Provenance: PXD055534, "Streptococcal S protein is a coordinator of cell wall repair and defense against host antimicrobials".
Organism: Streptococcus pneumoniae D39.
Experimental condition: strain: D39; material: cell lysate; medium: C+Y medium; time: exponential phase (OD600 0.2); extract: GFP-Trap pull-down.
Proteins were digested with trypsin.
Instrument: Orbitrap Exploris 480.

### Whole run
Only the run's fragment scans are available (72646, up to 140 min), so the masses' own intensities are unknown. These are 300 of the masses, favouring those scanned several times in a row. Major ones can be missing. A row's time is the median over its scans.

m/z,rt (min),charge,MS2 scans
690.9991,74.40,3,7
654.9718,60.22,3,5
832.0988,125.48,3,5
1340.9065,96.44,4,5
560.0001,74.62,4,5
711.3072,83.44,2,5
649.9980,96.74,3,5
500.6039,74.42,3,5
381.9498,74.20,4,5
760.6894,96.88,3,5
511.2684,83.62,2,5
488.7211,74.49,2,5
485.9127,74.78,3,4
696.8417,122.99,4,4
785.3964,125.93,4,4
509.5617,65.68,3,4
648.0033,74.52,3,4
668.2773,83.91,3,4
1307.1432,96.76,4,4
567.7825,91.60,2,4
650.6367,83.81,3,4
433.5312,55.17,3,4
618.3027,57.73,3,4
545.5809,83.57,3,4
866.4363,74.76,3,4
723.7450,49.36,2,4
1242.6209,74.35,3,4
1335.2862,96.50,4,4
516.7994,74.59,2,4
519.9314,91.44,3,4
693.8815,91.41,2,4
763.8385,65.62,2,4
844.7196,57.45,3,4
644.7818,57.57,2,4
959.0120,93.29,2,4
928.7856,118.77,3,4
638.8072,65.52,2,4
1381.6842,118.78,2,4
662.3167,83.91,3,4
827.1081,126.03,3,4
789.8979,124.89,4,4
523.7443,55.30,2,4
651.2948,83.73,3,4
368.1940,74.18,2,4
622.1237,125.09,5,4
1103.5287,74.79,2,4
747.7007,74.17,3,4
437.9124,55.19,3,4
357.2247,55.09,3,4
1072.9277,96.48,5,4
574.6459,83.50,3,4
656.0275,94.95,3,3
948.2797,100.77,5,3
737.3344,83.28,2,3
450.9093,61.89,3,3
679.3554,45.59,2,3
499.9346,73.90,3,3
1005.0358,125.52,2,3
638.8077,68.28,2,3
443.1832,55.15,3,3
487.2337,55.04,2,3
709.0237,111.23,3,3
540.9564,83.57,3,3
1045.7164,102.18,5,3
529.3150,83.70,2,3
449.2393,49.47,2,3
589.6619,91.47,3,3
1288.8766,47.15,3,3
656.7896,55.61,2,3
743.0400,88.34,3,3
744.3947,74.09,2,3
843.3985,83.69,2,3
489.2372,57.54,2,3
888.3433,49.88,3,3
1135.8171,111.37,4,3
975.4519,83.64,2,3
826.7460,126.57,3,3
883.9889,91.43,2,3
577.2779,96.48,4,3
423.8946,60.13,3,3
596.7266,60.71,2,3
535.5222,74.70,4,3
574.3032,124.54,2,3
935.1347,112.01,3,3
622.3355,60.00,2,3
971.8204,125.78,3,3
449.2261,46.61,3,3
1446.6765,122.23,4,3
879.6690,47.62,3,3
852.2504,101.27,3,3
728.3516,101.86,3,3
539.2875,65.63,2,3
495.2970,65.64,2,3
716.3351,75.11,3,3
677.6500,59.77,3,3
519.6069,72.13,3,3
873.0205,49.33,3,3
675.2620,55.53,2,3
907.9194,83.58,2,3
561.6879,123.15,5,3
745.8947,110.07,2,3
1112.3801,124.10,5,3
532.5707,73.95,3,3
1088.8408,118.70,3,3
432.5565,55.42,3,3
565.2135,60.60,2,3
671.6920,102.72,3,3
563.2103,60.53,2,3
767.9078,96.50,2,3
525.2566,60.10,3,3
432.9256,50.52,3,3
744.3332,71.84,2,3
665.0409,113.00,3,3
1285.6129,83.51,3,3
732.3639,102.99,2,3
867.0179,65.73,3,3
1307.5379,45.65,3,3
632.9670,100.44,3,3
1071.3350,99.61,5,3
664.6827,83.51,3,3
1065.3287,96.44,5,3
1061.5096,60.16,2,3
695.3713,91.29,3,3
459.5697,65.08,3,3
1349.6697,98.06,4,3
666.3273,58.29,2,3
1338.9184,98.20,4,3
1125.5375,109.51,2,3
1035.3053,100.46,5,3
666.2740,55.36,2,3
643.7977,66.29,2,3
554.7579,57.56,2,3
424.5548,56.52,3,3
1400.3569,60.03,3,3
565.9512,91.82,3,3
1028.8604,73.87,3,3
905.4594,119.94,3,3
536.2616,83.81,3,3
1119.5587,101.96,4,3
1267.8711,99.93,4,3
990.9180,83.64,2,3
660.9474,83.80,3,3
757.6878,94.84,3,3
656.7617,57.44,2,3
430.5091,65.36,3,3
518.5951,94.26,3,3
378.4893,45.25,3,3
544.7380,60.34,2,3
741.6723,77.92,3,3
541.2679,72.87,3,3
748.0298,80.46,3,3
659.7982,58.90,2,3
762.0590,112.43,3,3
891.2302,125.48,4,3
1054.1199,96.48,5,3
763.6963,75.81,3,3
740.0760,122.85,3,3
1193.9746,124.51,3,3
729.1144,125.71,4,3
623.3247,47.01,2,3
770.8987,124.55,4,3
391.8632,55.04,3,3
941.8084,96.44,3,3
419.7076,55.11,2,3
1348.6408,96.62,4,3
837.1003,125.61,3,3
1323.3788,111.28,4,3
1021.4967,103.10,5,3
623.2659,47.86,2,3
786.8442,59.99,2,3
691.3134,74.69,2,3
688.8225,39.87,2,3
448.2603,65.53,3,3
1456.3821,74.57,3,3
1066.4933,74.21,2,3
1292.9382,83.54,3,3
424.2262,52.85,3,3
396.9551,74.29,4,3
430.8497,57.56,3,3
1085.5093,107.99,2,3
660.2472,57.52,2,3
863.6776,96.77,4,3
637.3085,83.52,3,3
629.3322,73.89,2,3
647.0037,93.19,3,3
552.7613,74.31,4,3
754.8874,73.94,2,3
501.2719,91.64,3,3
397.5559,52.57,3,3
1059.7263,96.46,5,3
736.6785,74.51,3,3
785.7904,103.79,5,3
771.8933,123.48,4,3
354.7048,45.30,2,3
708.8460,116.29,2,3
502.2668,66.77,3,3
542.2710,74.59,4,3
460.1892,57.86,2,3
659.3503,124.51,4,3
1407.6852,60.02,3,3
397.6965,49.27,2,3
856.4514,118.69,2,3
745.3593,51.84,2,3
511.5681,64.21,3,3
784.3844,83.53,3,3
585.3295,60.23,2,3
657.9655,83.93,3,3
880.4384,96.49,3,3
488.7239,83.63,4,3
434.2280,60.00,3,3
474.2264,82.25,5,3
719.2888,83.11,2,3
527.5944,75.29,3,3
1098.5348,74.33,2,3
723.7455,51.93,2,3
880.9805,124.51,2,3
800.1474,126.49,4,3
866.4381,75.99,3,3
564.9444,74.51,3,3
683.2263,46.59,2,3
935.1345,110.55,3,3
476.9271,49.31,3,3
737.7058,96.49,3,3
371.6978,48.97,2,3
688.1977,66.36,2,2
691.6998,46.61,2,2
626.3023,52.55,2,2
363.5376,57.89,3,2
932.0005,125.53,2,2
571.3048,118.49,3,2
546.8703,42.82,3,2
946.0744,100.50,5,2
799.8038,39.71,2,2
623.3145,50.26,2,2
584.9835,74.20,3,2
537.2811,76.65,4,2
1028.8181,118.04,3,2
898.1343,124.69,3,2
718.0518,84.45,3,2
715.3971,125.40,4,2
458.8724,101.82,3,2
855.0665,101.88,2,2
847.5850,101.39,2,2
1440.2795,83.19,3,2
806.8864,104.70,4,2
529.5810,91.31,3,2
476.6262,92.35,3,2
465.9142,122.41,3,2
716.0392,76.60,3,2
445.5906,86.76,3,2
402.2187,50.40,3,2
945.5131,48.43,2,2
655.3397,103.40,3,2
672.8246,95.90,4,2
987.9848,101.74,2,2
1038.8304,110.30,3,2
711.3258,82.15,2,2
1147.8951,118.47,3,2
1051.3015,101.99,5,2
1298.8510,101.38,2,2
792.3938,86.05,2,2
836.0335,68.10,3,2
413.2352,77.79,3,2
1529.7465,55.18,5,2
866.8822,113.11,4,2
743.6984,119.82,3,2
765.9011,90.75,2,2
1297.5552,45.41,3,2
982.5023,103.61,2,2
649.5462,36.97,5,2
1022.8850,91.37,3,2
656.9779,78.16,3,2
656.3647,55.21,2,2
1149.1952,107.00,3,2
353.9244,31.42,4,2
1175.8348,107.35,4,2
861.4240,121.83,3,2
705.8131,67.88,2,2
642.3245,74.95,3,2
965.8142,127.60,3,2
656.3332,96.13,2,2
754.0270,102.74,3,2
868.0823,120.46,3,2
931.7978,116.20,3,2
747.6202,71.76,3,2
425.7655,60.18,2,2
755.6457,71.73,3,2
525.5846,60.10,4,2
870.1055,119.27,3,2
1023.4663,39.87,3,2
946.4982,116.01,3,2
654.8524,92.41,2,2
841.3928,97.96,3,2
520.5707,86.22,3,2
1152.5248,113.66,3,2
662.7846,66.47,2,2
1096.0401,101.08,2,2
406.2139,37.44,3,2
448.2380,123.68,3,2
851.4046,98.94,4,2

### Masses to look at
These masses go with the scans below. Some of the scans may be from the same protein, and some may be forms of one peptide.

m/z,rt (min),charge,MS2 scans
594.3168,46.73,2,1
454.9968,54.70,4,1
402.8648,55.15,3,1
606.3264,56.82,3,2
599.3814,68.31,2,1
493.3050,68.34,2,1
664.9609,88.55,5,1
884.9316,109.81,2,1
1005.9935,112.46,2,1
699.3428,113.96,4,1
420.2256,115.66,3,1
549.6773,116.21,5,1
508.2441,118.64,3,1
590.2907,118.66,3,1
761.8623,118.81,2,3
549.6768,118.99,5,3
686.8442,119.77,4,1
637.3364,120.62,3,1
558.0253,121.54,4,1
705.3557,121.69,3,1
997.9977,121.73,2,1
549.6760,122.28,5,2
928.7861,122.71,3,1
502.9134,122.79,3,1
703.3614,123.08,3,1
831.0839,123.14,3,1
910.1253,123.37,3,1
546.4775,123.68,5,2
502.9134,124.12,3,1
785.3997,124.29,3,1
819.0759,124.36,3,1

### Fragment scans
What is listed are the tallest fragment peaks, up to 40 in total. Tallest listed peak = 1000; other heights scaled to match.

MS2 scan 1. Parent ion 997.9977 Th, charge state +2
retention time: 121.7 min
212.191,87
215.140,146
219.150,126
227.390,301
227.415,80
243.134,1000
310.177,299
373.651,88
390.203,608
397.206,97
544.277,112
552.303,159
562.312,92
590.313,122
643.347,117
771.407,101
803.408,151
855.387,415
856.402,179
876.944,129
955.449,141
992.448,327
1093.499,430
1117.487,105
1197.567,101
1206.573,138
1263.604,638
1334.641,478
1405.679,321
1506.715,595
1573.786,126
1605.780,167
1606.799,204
Candidate sequences:
1. LEFVTAAGITHGMDELYK (0.99)
Peak annotations: y2+ = 310.18, y4+ = 552.30, y7+ = 855.39, y8+ = 992.45, y9+ = 1093.50, y10+ = 1206.57, y11+ = 1263.60, y12+ = 1334.64, y13+ = 1405.68, y14+ = 1506.72, y15+ = 1605.78, y15++ = 803.41, y16++ = 876.94, b2+ = 243.13, b3+ = 390.20, b5+ = 590.31, b6-H2O+ = 643.35, b8-H2O+ = 771.41, a2+ = 215.14

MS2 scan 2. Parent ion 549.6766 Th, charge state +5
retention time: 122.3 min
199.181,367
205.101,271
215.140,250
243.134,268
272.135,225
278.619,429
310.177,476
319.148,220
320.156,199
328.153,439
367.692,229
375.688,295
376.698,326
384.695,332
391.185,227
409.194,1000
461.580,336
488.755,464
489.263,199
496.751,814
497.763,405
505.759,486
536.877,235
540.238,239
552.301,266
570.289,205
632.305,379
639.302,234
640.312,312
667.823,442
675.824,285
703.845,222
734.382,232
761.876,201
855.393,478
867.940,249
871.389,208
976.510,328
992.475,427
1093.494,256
Candidate sequences:
1. RDHM[Oxidation]VLLEFVT[Dehydrated]AAGITHGMDELYK (0.45)
2. RDHM[Oxidation]VLLE[Dehydrated]FVTAAGITHGMDELYK (0.15)
3. something unlisted (0.40)
The doubt is over which residue is modified.
Peak annotations for the first candidate: y2+ = 310.18, y4+ = 552.30, y7+ = 855.39, y9+ = 1093.49, y11++ = 632.31, y12++ = 667.82, y16++ = 867.94, b2+ = 272.14, b3+ = 409.19, b3++ = 205.10, b4++ = 278.62, b5++ = 328.15, b6++ = 384.70, b8++ = 505.76, b3-H2O+ = 391.19, b5-H2O++ = 319.15, b6-H2O++ = 375.69, b8-H2O++ = 496.75, b9-H2O++ = 570.29, precursor-CH4SO^5 = 536.88, int(IT) = 215.14, int(LE) = 243.13

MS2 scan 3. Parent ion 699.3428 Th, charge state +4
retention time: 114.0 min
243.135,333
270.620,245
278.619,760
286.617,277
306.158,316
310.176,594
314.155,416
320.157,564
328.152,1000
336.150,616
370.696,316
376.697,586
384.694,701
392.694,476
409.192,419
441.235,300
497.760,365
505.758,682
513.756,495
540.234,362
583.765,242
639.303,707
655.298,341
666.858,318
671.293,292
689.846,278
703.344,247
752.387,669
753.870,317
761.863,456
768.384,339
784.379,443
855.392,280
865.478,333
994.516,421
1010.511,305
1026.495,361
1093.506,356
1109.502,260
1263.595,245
Candidate sequences: unidentified

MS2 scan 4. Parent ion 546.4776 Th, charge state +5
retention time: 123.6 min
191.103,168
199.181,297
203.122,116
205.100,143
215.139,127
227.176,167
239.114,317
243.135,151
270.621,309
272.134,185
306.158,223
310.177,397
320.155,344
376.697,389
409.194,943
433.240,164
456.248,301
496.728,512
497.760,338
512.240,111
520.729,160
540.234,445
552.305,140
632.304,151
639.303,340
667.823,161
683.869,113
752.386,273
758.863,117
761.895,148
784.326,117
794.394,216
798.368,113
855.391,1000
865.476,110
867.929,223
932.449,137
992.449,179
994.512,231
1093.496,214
Compared with scan 1, the neutral mass is about 733.37 Da heavier. The peaks in common include scan 1's y2+, y4+, y7+, y8+ and y9+.
Candidate sequences:
1. RDHMVLLEFVT[Dehydrated]AAGITHGMDELYK (0.85)
2. something unlisted (0.15)
Peak annotations: y2+ = 310.18, y4+ = 552.31, y6+ = 798.37, y7+ = 855.39, y8+ = 992.45, y8++ = 496.73, y9+ = 1093.50, y11++ = 632.30, y12++ = 667.82, y15++ = 794.39, y16++ = 867.93, y17++ = 932.45, b2+ = 272.13, b3+ = 409.19, b3++ = 205.10, b4+ = 540.23, b4++ = 270.62, b5+ = 639.30, b5++ = 320.16, b6+ = 752.39, b6++ = 376.70, b7+ = 865.48, b7++ = 433.24, b8+ = 994.51, b8++ = 497.76, b14++ = 761.90, a4+ = 512.24, int(LL-CO) = 199.18, int(IT) = 215.14, int(LL) = 227.18, int(TH) = 239.11, int(LE) = 243.14

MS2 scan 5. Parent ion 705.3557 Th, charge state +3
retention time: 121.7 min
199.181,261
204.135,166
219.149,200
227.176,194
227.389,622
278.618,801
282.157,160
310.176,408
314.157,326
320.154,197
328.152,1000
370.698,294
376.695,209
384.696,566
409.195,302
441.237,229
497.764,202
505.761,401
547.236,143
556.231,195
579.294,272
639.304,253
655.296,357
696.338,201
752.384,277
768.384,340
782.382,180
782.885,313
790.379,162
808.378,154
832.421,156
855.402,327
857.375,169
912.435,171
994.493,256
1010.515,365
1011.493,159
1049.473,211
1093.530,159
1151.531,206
Candidate sequences:
1. RDHM[Oxidation]VLLEFVTAAGITHGM (0.90)
Peak annotations: b3+ = 409.20, b4+ = 556.23, b4++ = 278.62, b5+ = 655.30, b5++ = 328.15, b6+ = 768.38, b6++ = 384.70, b7++ = 441.24, b8+ = 1010.52, b8++ = 505.76, b9++ = 579.29, int(LL-CO) = 199.18, int(LL) = 227.18

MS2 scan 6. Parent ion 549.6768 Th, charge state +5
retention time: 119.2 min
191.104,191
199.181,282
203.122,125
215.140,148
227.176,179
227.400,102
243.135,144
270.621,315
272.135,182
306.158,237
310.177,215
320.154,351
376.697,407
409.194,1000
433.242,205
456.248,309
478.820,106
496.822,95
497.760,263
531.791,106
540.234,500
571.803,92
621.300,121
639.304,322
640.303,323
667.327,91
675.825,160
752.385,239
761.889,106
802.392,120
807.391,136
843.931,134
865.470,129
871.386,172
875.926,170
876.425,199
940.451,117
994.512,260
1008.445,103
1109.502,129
Relative to scan 4, the neutral mass is about 16.00 Da heavier. Recurring here: scan 4's b6+, b6++, b7+, b7++, b8+, b8++, b14++ and y2+. Moved by the same mass, divided by the ion's charge: scan 4's y7+ to 871.39, y8+ to 1008.45, y9+ to 1109.50, y11++ to 640.30, y12++ to 675.83.
Candidate sequences:
1. RDHMVLLEFVT[Dehydrated]AAGITHGM[Oxidation]DELYK (0.85)
2. something unlisted (0.15)
Peak annotations: y2+ = 310.18, y5+ = 667.33, y7+ = 871.39, y8+ = 1008.45, y9+ = 1109.50, y11++ = 640.30, y12++ = 675.83, y15++ = 802.39, y16++ = 875.93, y17++ = 940.45, b2+ = 272.14, b3+ = 409.19, b4+ = 540.23, b4++ = 270.62, b5+ = 639.30, b5++ = 320.15, b6+ = 752.39, b6++ = 376.70, b7+ = 865.47, b7++ = 433.24, b8+ = 994.51, b8++ = 497.76, b14++ = 761.89, y7-CH4SO+ = 807.39, y16-CH4SO++ = 843.93, int(LL-CO) = 199.18, int(IT) = 215.14, int(LL) = 227.18, int(LE) = 243.14, y16++ M+1 = 876.43

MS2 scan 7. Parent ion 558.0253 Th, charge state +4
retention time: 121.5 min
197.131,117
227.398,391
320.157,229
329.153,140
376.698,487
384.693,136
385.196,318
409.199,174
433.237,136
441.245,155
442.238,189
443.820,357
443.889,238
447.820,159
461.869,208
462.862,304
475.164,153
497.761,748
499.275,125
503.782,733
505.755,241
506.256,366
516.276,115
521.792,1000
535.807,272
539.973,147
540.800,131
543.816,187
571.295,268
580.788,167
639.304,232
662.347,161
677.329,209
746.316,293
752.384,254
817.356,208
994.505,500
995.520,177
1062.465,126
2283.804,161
Relative to scan 6, this peptide measures about 515.28 Da lighter. Recurring here: scan 6's b3+, b5+, b5++, b6+, b6++, b7++, b8+ and b8++.
Candidate sequences:
1. RDHMVLLEFVTAAGITHGM[Oxidation]D (0.90)
Peak annotations: y4+ = 475.16, y7+ = 746.32, y8+ = 817.36, b3+ = 409.20, b5+ = 639.30, b5++ = 320.16, b6+ = 752.38, b6++ = 376.70, b7++ = 433.24, b8+ = 994.51, b8++ = 497.76, b9++ = 571.30, b11-H2O++ = 662.35

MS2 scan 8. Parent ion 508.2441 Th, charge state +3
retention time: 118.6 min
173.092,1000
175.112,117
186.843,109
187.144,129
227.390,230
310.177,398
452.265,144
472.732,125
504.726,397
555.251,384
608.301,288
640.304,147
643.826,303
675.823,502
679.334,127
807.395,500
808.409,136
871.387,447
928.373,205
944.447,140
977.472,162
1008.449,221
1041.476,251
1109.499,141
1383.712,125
Compared with scan 6, this peptide measures about 1221.64 Da lighter. Recurring here: scan 6's y2+, y7+, y8+, y9+, y11++ and y12++.
Candidate sequences:
1. TAAGITHGM[Oxidation]DELYK (0.90)
Peak annotations: y2+ = 310.18, y7+ = 871.39, y8+ = 1008.45, y8++ = 504.73, y9+ = 1109.50, y9++ = 555.25, y11++ = 640.30, y12++ = 675.82, b2+ = 173.09, y7-CH4SO+ = 807.40, y8-CH4SO+ = 944.45, y8-CH4SO++ = 472.73, y11-CH4SO++ = 608.30, y12-CH4SO++ = 643.83

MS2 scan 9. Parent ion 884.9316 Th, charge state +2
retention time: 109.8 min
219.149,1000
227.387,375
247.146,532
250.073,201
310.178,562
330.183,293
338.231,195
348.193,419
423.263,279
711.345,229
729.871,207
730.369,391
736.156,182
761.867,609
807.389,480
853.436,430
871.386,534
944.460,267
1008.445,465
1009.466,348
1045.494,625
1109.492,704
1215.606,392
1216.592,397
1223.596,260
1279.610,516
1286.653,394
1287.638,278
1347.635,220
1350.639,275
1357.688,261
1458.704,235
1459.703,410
Compared with scan 8, the neutral mass is about 246.14 Da heavier. Recurring here: that scan's y2+, y7+, y8+ and y9+.
Candidate sequences:
1. FVTAAGITHGM[Oxidation]DELYK (0.99)
Peak annotations: y2+ = 310.18, y3+ = 423.26, y7+ = 871.39, y8+ = 1008.45, y9+ = 1109.49, y11+ = 1279.61, y12+ = 1350.64, y13++ = 711.35, y14++ = 761.87, b2+ = 247.15, b3+ = 348.19, b14+ = 1459.70, y7-CH4SO+ = 807.39, y9-CH4SO+ = 1045.49, y11-CH4SO+ = 1215.61, y13-CH4SO+ = 1357.69, y14-CH4SO++ = 729.87, b3-H2O+ = 330.18, a2+ = 219.15

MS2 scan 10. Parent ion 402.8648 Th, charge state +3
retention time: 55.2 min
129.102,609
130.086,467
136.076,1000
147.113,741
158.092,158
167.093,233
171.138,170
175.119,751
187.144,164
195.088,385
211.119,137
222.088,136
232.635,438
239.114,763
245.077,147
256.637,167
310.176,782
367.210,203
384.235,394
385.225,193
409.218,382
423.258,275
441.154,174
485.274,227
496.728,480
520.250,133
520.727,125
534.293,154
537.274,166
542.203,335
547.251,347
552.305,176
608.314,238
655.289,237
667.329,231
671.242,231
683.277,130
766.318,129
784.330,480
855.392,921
Compared with scan 1, this peptide measures about 788.41 Da lighter. The peaks in common include that scan's y2+, y4+ and y7+.
Candidate sequences:
1. ITHGMDELYK (0.99)
Peak annotations: y1+ = 147.11, y2+ = 310.18, y3+ = 423.26, y4+ = 552.31, y5+ = 667.33, y7+ = 855.39, y8++ = 496.73, y9++ = 547.25, b4+ = 409.22, b6+ = 655.29, b7+ = 784.33, y1-H2O+ = 129.10, y1-NH3+ = 130.09, y4-H2O+ = 534.29, b7-H2O+ = 766.32, a2+ = 187.14, int(HG-CO) = 167.09, int(HG) = 195.09, int(TH-CO) = 211.12, int(TH) = 239.11, int(DE) = 245.08, int(HGMD) = 441.15, imm Y = 136.08

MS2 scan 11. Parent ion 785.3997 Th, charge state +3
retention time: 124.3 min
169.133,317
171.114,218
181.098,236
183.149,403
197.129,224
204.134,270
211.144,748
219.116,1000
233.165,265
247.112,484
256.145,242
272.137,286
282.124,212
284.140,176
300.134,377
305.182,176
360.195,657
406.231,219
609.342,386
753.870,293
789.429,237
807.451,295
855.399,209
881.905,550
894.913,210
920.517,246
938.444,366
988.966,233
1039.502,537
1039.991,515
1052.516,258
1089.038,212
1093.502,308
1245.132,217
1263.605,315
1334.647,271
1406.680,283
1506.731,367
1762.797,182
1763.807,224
Relative to scan 1, the neutral mass is about 359.20 Da heavier. Recurring here: scan 1's y7+, y9+, y11+, y12+ and y14+.
Candidate sequences:
1. M[Oxidation]VLLEFVTAAGITHGMDELYK (0.90)
Peak annotations: y7+ = 855.40, y9+ = 1093.50, y11+ = 1263.61, y12+ = 1334.65, y14+ = 1506.73, y14++ = 753.87, b2+ = 247.11, b3+ = 360.20, y3-NH3+ = 406.23, a2+ = 219.12

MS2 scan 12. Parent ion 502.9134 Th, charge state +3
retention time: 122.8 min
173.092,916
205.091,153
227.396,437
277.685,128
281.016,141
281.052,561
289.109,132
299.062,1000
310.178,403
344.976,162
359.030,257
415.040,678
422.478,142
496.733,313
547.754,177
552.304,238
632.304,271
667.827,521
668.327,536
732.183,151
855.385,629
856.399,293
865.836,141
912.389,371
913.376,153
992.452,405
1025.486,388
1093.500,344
Against scan 8, the neutral mass is about 15.99 Da lighter. Shared peaks include scan 8's b2+ and y2+. Shifted by that mass, divided by the ion's charge: scan 8's y7+ to 855.39, y8+ to 992.45, y8++ to 496.73, y9+ to 1093.50, y11++ to 632.30.
Candidate sequences:
1. TAAGITHGMDELYK (0.99)
Peak annotations: y2+ = 310.18, y4+ = 552.30, y7+ = 855.39, y8+ = 992.45, y8++ = 496.73, y9+ = 1093.50, y11++ = 632.30, y12++ = 667.83, b2+ = 173.09, y12++ M+1 = 668.33

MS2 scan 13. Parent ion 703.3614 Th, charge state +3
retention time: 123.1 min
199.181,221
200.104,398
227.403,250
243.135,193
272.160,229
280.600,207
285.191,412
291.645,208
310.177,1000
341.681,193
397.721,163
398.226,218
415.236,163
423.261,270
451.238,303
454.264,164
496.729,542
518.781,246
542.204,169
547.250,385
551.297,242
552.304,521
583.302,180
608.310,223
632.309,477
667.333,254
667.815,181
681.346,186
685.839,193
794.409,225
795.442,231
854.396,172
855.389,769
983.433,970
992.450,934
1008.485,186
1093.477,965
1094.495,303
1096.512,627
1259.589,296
Relative to scan 1, this peptide measures about 113.08 Da heavier. The peaks in common include that scan's y2+, y4+, y7+, y8+ and y9+.
Candidate sequences:
1. LLEFVTAAGITHGMDELYK (0.99)
Peak annotations: y2+ = 310.18, y3+ = 423.26, y4+ = 552.30, y5+ = 667.33, y7+ = 855.39, y8+ = 992.45, y8++ = 496.73, y9+ = 1093.48, y9++ = 547.25, y11++ = 632.31, y12++ = 667.82, y15-H2O++ = 794.41, a2+ = 199.18, int(AAG) = 200.10, int(LE) = 243.14, int(VTA) = 272.16

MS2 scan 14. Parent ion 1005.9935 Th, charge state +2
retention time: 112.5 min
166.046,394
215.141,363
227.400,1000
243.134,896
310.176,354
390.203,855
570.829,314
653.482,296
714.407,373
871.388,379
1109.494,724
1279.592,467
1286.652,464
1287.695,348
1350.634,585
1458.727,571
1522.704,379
Compared with scan 1, this peptide measures about 15.99 Da heavier. Recurring here: scan 1's b2+, b3+ and y2+. Shifted by that mass: that scan's y7+ to 871.39, y9+ to 1109.49, y11+ to 1279.59, y12+ to 1350.63.
Candidate sequences:
1. LEFVTAAGITHGM[Oxidation]DELYK (0.90)
Peak annotations: y2+ = 310.18, y7+ = 871.39, y9+ = 1109.49, y11+ = 1279.59, y12+ = 1350.63, b2+ = 243.13, b3+ = 390.20, y14-CH4SO+ = 1458.73, a2+ = 215.14

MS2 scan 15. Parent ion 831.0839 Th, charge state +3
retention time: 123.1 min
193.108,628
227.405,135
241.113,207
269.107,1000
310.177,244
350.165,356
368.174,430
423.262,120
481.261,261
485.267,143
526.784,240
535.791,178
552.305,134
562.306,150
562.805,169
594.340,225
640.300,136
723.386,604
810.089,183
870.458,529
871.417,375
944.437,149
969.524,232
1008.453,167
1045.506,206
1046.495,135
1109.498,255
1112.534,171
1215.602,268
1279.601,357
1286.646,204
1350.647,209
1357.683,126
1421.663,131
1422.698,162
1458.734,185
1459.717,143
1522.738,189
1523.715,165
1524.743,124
Relative to scan 14, this peptide measures about 480.26 Da heavier. The peaks in common include scan 14's y2+, y9+, y11+ and y12+. Moved by the same mass: that scan's b2+ to 723.39 (b6+ here), b3+ to 870.46 (b7+ here).
Candidate sequences:
1. HMVLLEFVTAAGITHGM[Oxidation]DELYK (0.98)
Peak annotations: y2+ = 310.18, y3+ = 423.26, y4+ = 552.31, y8+ = 1008.45, y9+ = 1109.50, y11+ = 1279.60, y11++ = 640.30, y12+ = 1350.65, y13+ = 1421.66, y14+ = 1522.74, b2+ = 269.11, b3+ = 368.17, b4+ = 481.26, b5+ = 594.34, b6+ = 723.39, b7+ = 870.46, b8+ = 969.52, b8++ = 485.27, b9++ = 535.79, y11-CH4SO+ = 1215.60, y12-CH4SO+ = 1286.65, y13-CH4SO+ = 1357.68, y14-CH4SO+ = 1458.73, b3-H2O+ = 350.17, b9-H2O++ = 526.78, b10-H2O++ = 562.31, a2+ = 241.11, b10-H2O++ M+1 = 562.81

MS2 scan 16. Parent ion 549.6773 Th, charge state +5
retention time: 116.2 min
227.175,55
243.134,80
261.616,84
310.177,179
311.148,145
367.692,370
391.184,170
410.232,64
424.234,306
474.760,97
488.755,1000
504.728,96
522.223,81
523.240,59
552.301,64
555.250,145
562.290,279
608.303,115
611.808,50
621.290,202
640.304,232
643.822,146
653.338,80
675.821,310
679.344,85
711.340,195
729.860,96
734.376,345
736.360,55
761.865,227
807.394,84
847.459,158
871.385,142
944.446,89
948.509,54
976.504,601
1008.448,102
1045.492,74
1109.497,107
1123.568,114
The same precursor as scan 6, but 3 min earlier. A modification may sit on another residue here, which would move the fragments between the two sites. The peaks in common include that scan's y2+, y7+, y8+, y9+, y11++ and y12++.
Candidate sequences:
1. RD[Dehydrated]HMVLLEFVTAAGITHGM[Oxidation]DELYK (0.85)
2. something unlisted (0.15)
Peak annotations: y2+ = 310.18, y4+ = 552.30, y7+ = 871.39, y8+ = 1008.45, y8++ = 504.73, y9+ = 1109.50, y9++ = 555.25, y11++ = 640.30, y12++ = 675.82, y13++ = 711.34, y14++ = 761.87, b3+ = 391.18, b4+ = 522.22, b4++ = 261.62, b5+ = 621.29, b5++ = 311.15, b6+ = 734.38, b6++ = 367.69, b7+ = 847.46, b7++ = 424.23, b8+ = 976.50, b8++ = 488.76, b9+ = 1123.57, b9++ = 562.29, y8-CH4SO+ = 944.45, y9-CH4SO+ = 1045.49, y11-CH4SO++ = 608.30, y12-CH4SO++ = 643.82, y13-CH4SO++ = 679.34, y14-CH4SO++ = 729.86, b11-H2O++ = 653.34, a8+ = 948.51, int(LL) = 227.18, int(LE) = 243.13

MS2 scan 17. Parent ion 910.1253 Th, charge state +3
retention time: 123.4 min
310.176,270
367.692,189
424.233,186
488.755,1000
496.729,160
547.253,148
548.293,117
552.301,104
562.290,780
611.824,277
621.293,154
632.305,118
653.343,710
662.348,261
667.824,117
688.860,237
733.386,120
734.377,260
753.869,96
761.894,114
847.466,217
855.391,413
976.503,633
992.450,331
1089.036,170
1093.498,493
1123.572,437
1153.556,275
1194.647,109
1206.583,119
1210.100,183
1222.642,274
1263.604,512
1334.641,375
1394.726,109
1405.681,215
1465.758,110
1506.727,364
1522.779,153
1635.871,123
Same neutral mass as scan 4, at another charge and at about the same time. A modification may sit on another residue here, which would move the fragments between the two sites. Shared peaks include scan 4's y2+, y4+, y7+, y8+, y8++, y9+, y11++ and y12++.
Candidate sequences:
1. RD[Dehydrated]HMVLLEFVTAAGITHGMDELYK (0.80)
2. something unlisted (0.20)
Peak annotations: y2+ = 310.18, y4+ = 552.30, y7+ = 855.39, y8+ = 992.45, y8++ = 496.73, y9+ = 1093.50, y9++ = 547.25, y10+ = 1206.58, y11+ = 1263.60, y11++ = 632.31, y12+ = 1334.64, y12++ = 667.82, y13+ = 1405.68, y14+ = 1506.73, y14++ = 753.87, b5+ = 621.29, b6+ = 734.38, b6++ = 367.69, b7+ = 847.47, b7++ = 424.23, b8+ = 976.50, b8++ = 488.76, b9+ = 1123.57, b9++ = 562.29, b10+ = 1222.64, b10++ = 611.82, b11++ = 662.35, b12+ = 1394.73, b13+ = 1465.76, b13++ = 733.39, b14+ = 1522.78, b14++ = 761.89, b15+ = 1635.87, b20++ = 1089.04, b21++ = 1153.56, b22++ = 1210.10, b11-H2O++ = 653.34, b12-H2O++ = 688.86, a10+ = 1194.65

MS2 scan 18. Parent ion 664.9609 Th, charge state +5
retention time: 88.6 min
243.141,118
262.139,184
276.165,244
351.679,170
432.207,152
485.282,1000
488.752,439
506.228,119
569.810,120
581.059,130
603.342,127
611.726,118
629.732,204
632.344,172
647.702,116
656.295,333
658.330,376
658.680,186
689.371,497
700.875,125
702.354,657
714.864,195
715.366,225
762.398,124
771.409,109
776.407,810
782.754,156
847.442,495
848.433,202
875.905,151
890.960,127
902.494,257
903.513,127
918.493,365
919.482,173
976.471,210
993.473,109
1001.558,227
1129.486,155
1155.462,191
Candidate sequences:
1. HQRPTNELPQGGIIEKEAAIHVSNVQVLDK (0.90)
Peak annotations: y2+ = 262.14, y8+ = 902.49, y9+ = 1001.56, y10++ = 569.81, b7++ = 432.21, b8++ = 488.75, b12++ = 658.33, b13++ = 714.86, b14++ = 771.41, b14-H2O++ = 762.40, b16-H2O++ = 890.96, b13++ M+1 = 715.37

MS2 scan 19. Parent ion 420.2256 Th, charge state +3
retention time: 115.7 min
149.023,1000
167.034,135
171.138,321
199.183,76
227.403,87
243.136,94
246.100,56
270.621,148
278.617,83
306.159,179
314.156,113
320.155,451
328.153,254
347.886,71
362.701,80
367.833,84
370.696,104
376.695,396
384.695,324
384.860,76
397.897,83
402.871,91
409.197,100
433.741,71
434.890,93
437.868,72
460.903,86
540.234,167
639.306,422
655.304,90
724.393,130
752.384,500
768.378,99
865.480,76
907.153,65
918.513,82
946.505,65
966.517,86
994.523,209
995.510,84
Compared with scan 7, the neutral mass is about 970.42 Da lighter. Recurring here: that scan's b3+, b5+, b5++, b6+, b6++ and b8+.
Candidate sequences:
1. RDHMVLLEFV (0.99)
Peak annotations: b3+ = 409.20, b4+ = 540.23, b4++ = 270.62, b5+ = 639.31, b5++ = 320.16, b6+ = 752.38, b6++ = 376.70, b7+ = 865.48, b8+ = 994.52, a6+ = 724.39, a8+ = 966.52

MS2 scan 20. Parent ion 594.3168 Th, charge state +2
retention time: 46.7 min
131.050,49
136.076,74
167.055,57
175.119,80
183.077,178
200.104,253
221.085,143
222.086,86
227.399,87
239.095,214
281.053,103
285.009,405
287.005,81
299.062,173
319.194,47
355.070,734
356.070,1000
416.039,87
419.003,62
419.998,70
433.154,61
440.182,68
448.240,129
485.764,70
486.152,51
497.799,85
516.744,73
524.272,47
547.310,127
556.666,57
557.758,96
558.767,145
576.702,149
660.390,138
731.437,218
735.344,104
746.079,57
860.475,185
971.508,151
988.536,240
Candidate sequences:
1. AQQEALVETAK (0.99)
Peak annotations: y3+ = 319.19, y4+ = 448.24, y5+ = 547.31, y6+ = 660.39, y7+ = 731.44, y8+ = 860.48, y9+ = 988.54, b2+ = 200.10, y9-NH3+ = 971.51, y9-H2O++ = 485.76, b2-NH3+ = 183.08, b4-NH3+ = 440.18

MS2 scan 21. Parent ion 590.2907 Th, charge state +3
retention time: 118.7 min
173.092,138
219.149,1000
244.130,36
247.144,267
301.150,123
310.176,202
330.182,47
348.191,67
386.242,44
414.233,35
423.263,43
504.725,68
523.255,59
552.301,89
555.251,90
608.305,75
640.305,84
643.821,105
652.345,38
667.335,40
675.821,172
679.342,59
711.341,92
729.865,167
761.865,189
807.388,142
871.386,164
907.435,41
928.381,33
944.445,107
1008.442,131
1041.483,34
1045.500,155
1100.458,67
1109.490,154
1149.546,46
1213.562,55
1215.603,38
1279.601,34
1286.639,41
Same neutral mass as scan 9, in a different charge state, but 9 min later. Recurring here: that scan's y2+, y3+, y7+, y8+, y9+, y11+, y13++ and y14++.
Candidate sequences:
1. FVTAAGITHGM[Oxidation]DELYK (0.99)
Peak annotations: y2+ = 310.18, y3+ = 423.26, y4+ = 552.30, y5+ = 667.34, y7+ = 871.39, y8+ = 1008.44, y8++ = 504.73, y9+ = 1109.49, y9++ = 555.25, y11+ = 1279.60, y11++ = 640.31, y12++ = 675.82, y13++ = 711.34, y14++ = 761.87, b2+ = 247.14, b3+ = 348.19, y7-CH4SO+ = 807.39, y8-CH4SO+ = 944.45, y9-CH4SO+ = 1045.50, y9-CH4SO++ = 523.26, y11-CH4SO+ = 1215.60, y11-CH4SO++ = 608.31, y12-CH4SO+ = 1286.64, y12-CH4SO++ = 643.82, y13-CH4SO++ = 679.34, y14-CH4SO++ = 729.87, b3-H2O+ = 330.18, a2+ = 219.15, int(TA) = 173.09, int(TAA) = 244.13, int(TAAG) = 301.15

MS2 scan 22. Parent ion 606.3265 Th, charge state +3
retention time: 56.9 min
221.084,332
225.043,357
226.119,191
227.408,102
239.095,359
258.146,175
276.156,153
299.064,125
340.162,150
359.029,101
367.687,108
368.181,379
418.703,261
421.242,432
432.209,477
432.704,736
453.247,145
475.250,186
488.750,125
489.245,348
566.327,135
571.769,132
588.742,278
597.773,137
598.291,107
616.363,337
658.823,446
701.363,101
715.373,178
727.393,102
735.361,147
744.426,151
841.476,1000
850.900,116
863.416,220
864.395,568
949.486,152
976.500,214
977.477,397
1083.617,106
Candidate sequences:
1. HQRPTNELPQGGIIEK (0.90)
Peak annotations: y2+ = 276.16, y6+ = 616.36, y7+ = 744.43, y8+ = 841.48, y8++ = 421.24, y10+ = 1083.62, b6++ = 367.69, b7+ = 863.42, b7++ = 432.21, b8+ = 976.50, b8++ = 488.75, y2-H2O+ = 258.15, y7-NH3+ = 727.39, int(PQGG) = 340.16, int(PQGGI) = 453.25, int(PQGGII) = 566.33

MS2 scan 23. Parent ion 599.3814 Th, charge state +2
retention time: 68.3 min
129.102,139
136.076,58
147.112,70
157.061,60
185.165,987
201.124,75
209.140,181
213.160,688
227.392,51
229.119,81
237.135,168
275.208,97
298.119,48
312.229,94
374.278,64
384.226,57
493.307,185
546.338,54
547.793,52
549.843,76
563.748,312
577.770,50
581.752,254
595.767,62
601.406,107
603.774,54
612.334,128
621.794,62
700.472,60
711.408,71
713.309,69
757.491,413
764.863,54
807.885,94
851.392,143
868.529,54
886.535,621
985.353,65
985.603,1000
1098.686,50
Candidate sequences:
1. VIVEGVNIVKK (0.99)
Peak annotations: y1+ = 147.11, y2+ = 275.21, y3+ = 374.28, y5+ = 601.41, y6+ = 700.47, y7+ = 757.49, y8+ = 886.54, y9+ = 985.60, y9++ = 493.31, y10+ = 1098.69, y10++ = 549.84, b2+ = 213.16, b3+ = 312.23, b7+ = 711.41, y1-H2O+ = 129.10, y8-H2O+ = 868.53, a2+ = 185.17, int(VE-CO) = 201.12, int(VE) = 229.12, int(GVNI) = 384.23

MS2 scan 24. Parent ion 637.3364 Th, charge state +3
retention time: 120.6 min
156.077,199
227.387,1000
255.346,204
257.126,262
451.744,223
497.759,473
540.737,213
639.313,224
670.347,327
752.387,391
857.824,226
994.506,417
Relative to scan 19, the neutral mass is about 651.33 Da heavier. Recurring here: that scan's b5+, b6+ and b8+.
Candidate sequences:
1. RDHMVLLEFVTAAGITH (0.90)
Peak annotations: y1+ = 156.08, y2+ = 257.13, y7+ = 670.35, b5+ = 639.31, b6+ = 752.39, b8+ = 994.51, b8++ = 497.76

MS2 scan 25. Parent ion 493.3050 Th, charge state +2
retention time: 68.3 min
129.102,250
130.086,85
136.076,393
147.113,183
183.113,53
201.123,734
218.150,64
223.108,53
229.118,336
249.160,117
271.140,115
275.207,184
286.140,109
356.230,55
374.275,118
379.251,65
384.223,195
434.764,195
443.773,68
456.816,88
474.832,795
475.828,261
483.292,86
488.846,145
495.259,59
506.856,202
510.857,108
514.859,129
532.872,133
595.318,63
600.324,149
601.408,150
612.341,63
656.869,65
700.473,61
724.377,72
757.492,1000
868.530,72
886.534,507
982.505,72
Against scan 23, the neutral mass is about 212.15 Da lighter. The peaks in common include that scan's y1+, y2+, y3+, y5+, y6+, y7+ and y8+. Shifted by that mass, divided by the ion's charge: scan 23's y10++ to 443.77 (y8++ here).
Candidate sequences:
1. VEGVNIVKK (0.99)
Peak annotations: y1+ = 147.11, y2+ = 275.21, y3+ = 374.28, y5+ = 601.41, y6+ = 700.47, y7+ = 757.49, y7++ = 379.25, y8+ = 886.53, y8++ = 443.77, b2+ = 229.12, b3+ = 286.14, b6+ = 612.34, y1-H2O+ = 129.10, y1-NH3+ = 130.09, y8-H2O+ = 868.53, y8-H2O++ = 434.76, a2+ = 201.12, int(GVN) = 271.14, int(GVNI) = 384.22

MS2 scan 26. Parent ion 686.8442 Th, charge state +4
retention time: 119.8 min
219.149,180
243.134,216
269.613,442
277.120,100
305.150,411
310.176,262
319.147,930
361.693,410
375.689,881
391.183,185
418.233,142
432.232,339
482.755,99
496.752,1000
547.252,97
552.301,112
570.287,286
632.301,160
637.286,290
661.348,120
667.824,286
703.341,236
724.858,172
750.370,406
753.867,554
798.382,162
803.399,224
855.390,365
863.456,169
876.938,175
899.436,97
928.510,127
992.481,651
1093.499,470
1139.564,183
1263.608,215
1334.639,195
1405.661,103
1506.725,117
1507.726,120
The same neutral mass as scan 16, at another charge, but 4 min later. A modification may sit on another residue here, which would move the fragments between the two sites. Recurring here: scan 16's b3+, y2+ and y4+.
Candidate sequences:
1. RD[Dehydrated]HM[Oxidation]VLLEFVTAAGITHGMDELYK (0.85)
2. something unlisted (0.15)
Peak annotations: y2+ = 310.18, y4+ = 552.30, y7+ = 855.39, y9+ = 1093.50, y9++ = 547.25, y11+ = 1263.61, y11++ = 632.30, y12+ = 1334.64, y12++ = 667.82, y13++ = 703.34, y14+ = 1506.73, y14++ = 753.87, y15++ = 803.40, y16++ = 876.94, b3+ = 391.18, b4++ = 269.61, b5+ = 637.29, b5++ = 319.15, b6+ = 750.37, b6++ = 375.69, b7+ = 863.46, b7++ = 432.23, b8++ = 496.75, b9+ = 1139.56, b9++ = 570.29, int(LE) = 243.13, int(EF) = 277.12, y14+ M+1 = 1507.73

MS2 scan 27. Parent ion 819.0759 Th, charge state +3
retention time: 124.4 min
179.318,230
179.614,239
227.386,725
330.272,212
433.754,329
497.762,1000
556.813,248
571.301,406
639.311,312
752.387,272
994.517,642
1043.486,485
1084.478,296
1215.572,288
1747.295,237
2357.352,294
Against scan 24, this peptide measures about 545.22 Da heavier. Shared peaks include that scan's b5+, b6+, b8+ and b8++. Moved by the same mass: scan 24's y7+ to 1215.57 (y12+ here).
Candidate sequences:
1. RDHMVLLEFVTAAGITHGMDEL (0.90)
Peak annotations: y10+ = 1043.49, y12+ = 1215.57, b5+ = 639.31, b6+ = 752.39, b8+ = 994.52, b8++ = 497.76, b9++ = 571.30

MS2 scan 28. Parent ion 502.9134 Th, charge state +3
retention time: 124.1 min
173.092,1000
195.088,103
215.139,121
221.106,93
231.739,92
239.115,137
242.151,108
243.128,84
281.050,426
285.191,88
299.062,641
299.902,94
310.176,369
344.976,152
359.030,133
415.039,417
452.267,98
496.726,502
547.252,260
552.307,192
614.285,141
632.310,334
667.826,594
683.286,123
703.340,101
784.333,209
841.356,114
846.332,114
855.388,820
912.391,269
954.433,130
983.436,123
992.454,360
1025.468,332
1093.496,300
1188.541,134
Same precursor as scan 12. The peaks in common include that scan's y2+, y4+, y7+, y8+, y8++, y9+, y11++ and y12++.
Candidate sequences:
1. TAAGITHGMDELYK (0.99)
Peak annotations: y2+ = 310.18, y4+ = 552.31, y7+ = 855.39, y8+ = 992.45, y8++ = 496.73, y9+ = 1093.50, y9++ = 547.25, y11++ = 632.31, y12++ = 667.83, y13++ = 703.34, b2+ = 173.09, int(HG) = 195.09, int(IT) = 215.14, int(TH) = 239.12, int(AGI) = 242.15

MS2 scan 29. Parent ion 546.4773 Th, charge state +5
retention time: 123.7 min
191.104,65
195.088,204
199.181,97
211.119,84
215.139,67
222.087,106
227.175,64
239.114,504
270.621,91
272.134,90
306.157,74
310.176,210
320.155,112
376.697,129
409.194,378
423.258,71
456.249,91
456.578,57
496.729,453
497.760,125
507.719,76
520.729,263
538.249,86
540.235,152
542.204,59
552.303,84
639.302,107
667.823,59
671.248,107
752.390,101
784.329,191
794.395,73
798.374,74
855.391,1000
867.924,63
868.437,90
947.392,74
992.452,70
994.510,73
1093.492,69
Same precursor as scan 4 and at about the same time. The peaks in common include that scan's y6+, y7+, y8+, y8++, y9+, y12++, y15++ and y16++.
Candidate sequences:
1. RDHMVLLEFVT[Dehydrated]AAGITHGMDELYK (0.80)
2. RDHMVLLEFVTAAGIT[Dehydrated]HGMDELYK (0.05)
3. something unlisted (0.15)
The doubt is over which residue is modified.
Peak annotations for the first candidate: y2+ = 310.18, y3+ = 423.26, y4+ = 552.30, y6+ = 798.37, y7+ = 855.39, y8+ = 992.45, y8++ = 496.73, y9+ = 1093.49, y12++ = 667.82, y15++ = 794.40, y16++ = 867.92, b2+ = 272.13, b3+ = 409.19, b4+ = 540.24, b4++ = 270.62, b5+ = 639.30, b5++ = 320.16, b6+ = 752.39, b6++ = 376.70, b8+ = 994.51, b8++ = 497.76, y9-H2O++ = 538.25, int(HG) = 195.09, int(LL-CO) = 199.18, int(TH-CO) = 211.12, int(IT) = 215.14, int(LL) = 227.18, int(TH) = 239.11

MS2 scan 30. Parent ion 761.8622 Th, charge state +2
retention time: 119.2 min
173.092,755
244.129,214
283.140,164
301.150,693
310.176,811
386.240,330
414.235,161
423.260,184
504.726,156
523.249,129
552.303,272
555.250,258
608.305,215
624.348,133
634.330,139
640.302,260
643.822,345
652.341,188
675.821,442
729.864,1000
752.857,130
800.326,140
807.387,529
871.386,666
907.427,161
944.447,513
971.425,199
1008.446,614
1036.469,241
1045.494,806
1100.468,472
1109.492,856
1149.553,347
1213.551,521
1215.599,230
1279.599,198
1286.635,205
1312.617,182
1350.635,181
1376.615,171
The same neutral mass as scan 8, at another charge. The peaks in common include that scan's y2+, y7+, y8+, y8++, y9+, y9++, y11++ and y12++.
Candidate sequences:
1. TAAGITHGM[Oxidation]DELYK (0.99)
Peak annotations: y2+ = 310.18, y3+ = 423.26, y4+ = 552.30, y7+ = 871.39, y8+ = 1008.45, y8++ = 504.73, y9+ = 1109.49, y9++ = 555.25, y11+ = 1279.60, y11++ = 640.30, y12+ = 1350.64, y12++ = 675.82, b2+ = 173.09, b3+ = 244.13, b4+ = 301.15, b5+ = 414.24, b7+ = 652.34, b10+ = 971.43, b11+ = 1100.47, b12+ = 1213.55, b13+ = 1376.62, y7-CH4SO+ = 807.39, y8-CH4SO+ = 944.45, y9-CH4SO+ = 1045.49, y9-CH4SO++ = 523.25, y11-CH4SO+ = 1215.60, y11-CH4SO++ = 608.31, y12-CH4SO+ = 1286.64, y12-CH4SO++ = 643.82, b4-H2O+ = 283.14, b7-H2O+ = 634.33, b10-CH4SO+ = 907.43, b11-CH4SO+ = 1036.47, b12-CH4SO+ = 1149.55, b13-CH4SO+ = 1312.62, a5+ = 386.24, a7+ = 624.35, precursor-CH4SO++ = 729.86, precursor-H2O++ = 752.86

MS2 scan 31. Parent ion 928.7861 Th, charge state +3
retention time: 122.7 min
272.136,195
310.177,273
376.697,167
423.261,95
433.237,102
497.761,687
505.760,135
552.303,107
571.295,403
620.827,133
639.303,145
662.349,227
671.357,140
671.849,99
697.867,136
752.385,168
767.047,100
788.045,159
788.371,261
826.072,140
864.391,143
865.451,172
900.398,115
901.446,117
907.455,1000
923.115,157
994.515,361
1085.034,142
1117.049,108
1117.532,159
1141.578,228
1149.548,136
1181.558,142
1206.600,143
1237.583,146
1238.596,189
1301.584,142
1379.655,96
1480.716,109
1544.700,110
Compared with scan 6, this peptide measures about 39.99 Da heavier. Shared peaks include that scan's b2+, b5+, b6+, b6++, b7++, b8+, b8++ and y2+.
Candidate sequences:
1. RDHMVLLEFVTAAGITHGM[Oxidation]DELYK and a sodium ion in place of a proton (+21.982 Da), position not fixed by the fragments (0.90)
Peak annotations: y2+ = 310.18, y3+ = 423.26, y4+ = 552.30, y11+ = 1301.58, y14+ = 1544.70, b2+ = 272.14, b5+ = 639.30, b6+ = 752.39, b6++ = 376.70, b7++ = 433.24, b8+ = 994.52, b8++ = 497.76, b9+ = 1141.58, b9++ = 571.30, b10++ = 620.83, b11++ = 671.36, b21++ = 1181.56, y11-CH4SO+ = 1237.58, y13-CH4SO+ = 1379.66, b11-H2O++ = 662.35, b12-H2O++ = 697.87, precursor-CH4SO+++ = 907.46, precursor-NH3+++ = 923.12, y11-CH4SO+ M+1 = 1238.60

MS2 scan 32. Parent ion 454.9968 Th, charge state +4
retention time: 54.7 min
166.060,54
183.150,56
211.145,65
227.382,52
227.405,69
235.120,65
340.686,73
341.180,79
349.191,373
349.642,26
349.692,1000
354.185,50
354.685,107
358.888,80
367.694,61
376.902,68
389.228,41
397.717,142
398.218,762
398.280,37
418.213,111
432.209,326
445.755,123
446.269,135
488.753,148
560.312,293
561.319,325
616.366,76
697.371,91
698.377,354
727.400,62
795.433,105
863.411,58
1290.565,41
Same neutral mass as scan 22, in a different charge state, but 2 min earlier. Shared peaks include scan 22's b7+, b7++, b8++ and y6+.
Candidate sequences:
1. HQRPTNELPQGGIIEK (0.90)
Peak annotations: y6+ = 616.37, y13++ = 698.38, y13++++ = 349.69, b7+ = 863.41, b7++ = 432.21, b8++ = 488.75, y7-NH3+ = 727.40

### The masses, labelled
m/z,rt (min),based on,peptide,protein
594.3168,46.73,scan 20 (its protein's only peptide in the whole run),AQQEALVETAK,arcC (rests on one peptide)
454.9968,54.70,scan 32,HQRPTNELPQGGIIEK,rplX
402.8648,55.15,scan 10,ITHGMDELYK,GFP
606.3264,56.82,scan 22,HQRPTNELPQGGIIEK,rplX
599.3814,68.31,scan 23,VIVEGVNIVKK,rplX
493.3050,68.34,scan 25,VEGVNIVKK,rplX
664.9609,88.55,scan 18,HQRPTNELPQGGIIEKEAAIHVSNVQVLDK,rplX
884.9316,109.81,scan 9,FVTAAGITHGM[Oxidation]DELYK,GFP
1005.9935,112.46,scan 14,LEFVTAAGITHGM[Oxidation]DELYK,GFP
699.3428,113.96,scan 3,not assigned,-
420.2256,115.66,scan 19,RDHMVLLEFV,GFP
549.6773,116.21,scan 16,RD[Dehydrated]HMVLLEFVTAAGITHGM[Oxidation]DELYK,GFP
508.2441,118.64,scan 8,TAAGITHGM[Oxidation]DELYK,GFP
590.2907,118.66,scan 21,FVTAAGITHGM[Oxidation]DELYK,GFP
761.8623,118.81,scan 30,TAAGITHGM[Oxidation]DELYK,GFP
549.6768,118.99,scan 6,RDHMVLLEFVT[Dehydrated]AAGITHGM[Oxidation]DELYK,GFP
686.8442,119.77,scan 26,RD[Dehydrated]HM[Oxidation]VLLEFVTAAGITHGMDELYK,GFP
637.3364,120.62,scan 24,RDHMVLLEFVTAAGITH,GFP
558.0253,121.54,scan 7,RDHMVLLEFVTAAGITHGM[Oxidation]D,GFP
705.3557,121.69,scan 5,RDHM[Oxidation]VLLEFVTAAGITHGM,GFP
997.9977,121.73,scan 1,LEFVTAAGITHGMDELYK,GFP
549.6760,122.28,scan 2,RDHM[Oxidation]VLLEFVT[Dehydrated]AAGITHGMDELYK (only a guess),"GFP, if the peptide is right"
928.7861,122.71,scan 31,RDHMVLLEFVTAAGITHGM[Oxidation]DELYK with a sodium ion in place of a proton (+21.982 Da) (unlocalised),GFP
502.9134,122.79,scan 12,TAAGITHGMDELYK,GFP
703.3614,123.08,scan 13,LLEFVTAAGITHGMDELYK,GFP
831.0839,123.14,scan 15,HMVLLEFVTAAGITHGM[Oxidation]DELYK,GFP
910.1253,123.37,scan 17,RD[Dehydrated]HMVLLEFVTAAGITHGMDELYK (uncertain),"GFP, if the peptide is right"
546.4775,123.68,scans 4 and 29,RDHMVLLEFVT[Dehydrated]AAGITHGMDELYK,GFP
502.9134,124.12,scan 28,TAAGITHGMDELYK,GFP
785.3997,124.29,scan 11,M[Oxidation]VLLEFVTAAGITHGMDELYK,GFP
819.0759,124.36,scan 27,RDHMVLLEFVTAAGITHGMDEL,GFP

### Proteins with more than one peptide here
- Scans 1, 4, 5, 6, 7, 8, 9, 10, 11, 12, 13, 14, 15, 16, 19, 21, 24, 26, 27, 28, 29, 30 and 31: 13 peptides of Green fluorescent protein (GFP, P42212, Aequorea victoria). These scans cover residues 215-238 of its 238 residues. Scans 2 and 17 may belong here too.
- Scans 18, 22, 23, 25 and 32: 4 peptides of Large ribosomal subunit protein uL24 (rplX, Q04MM5). These scans cover residues 33-73 of its 101 residues.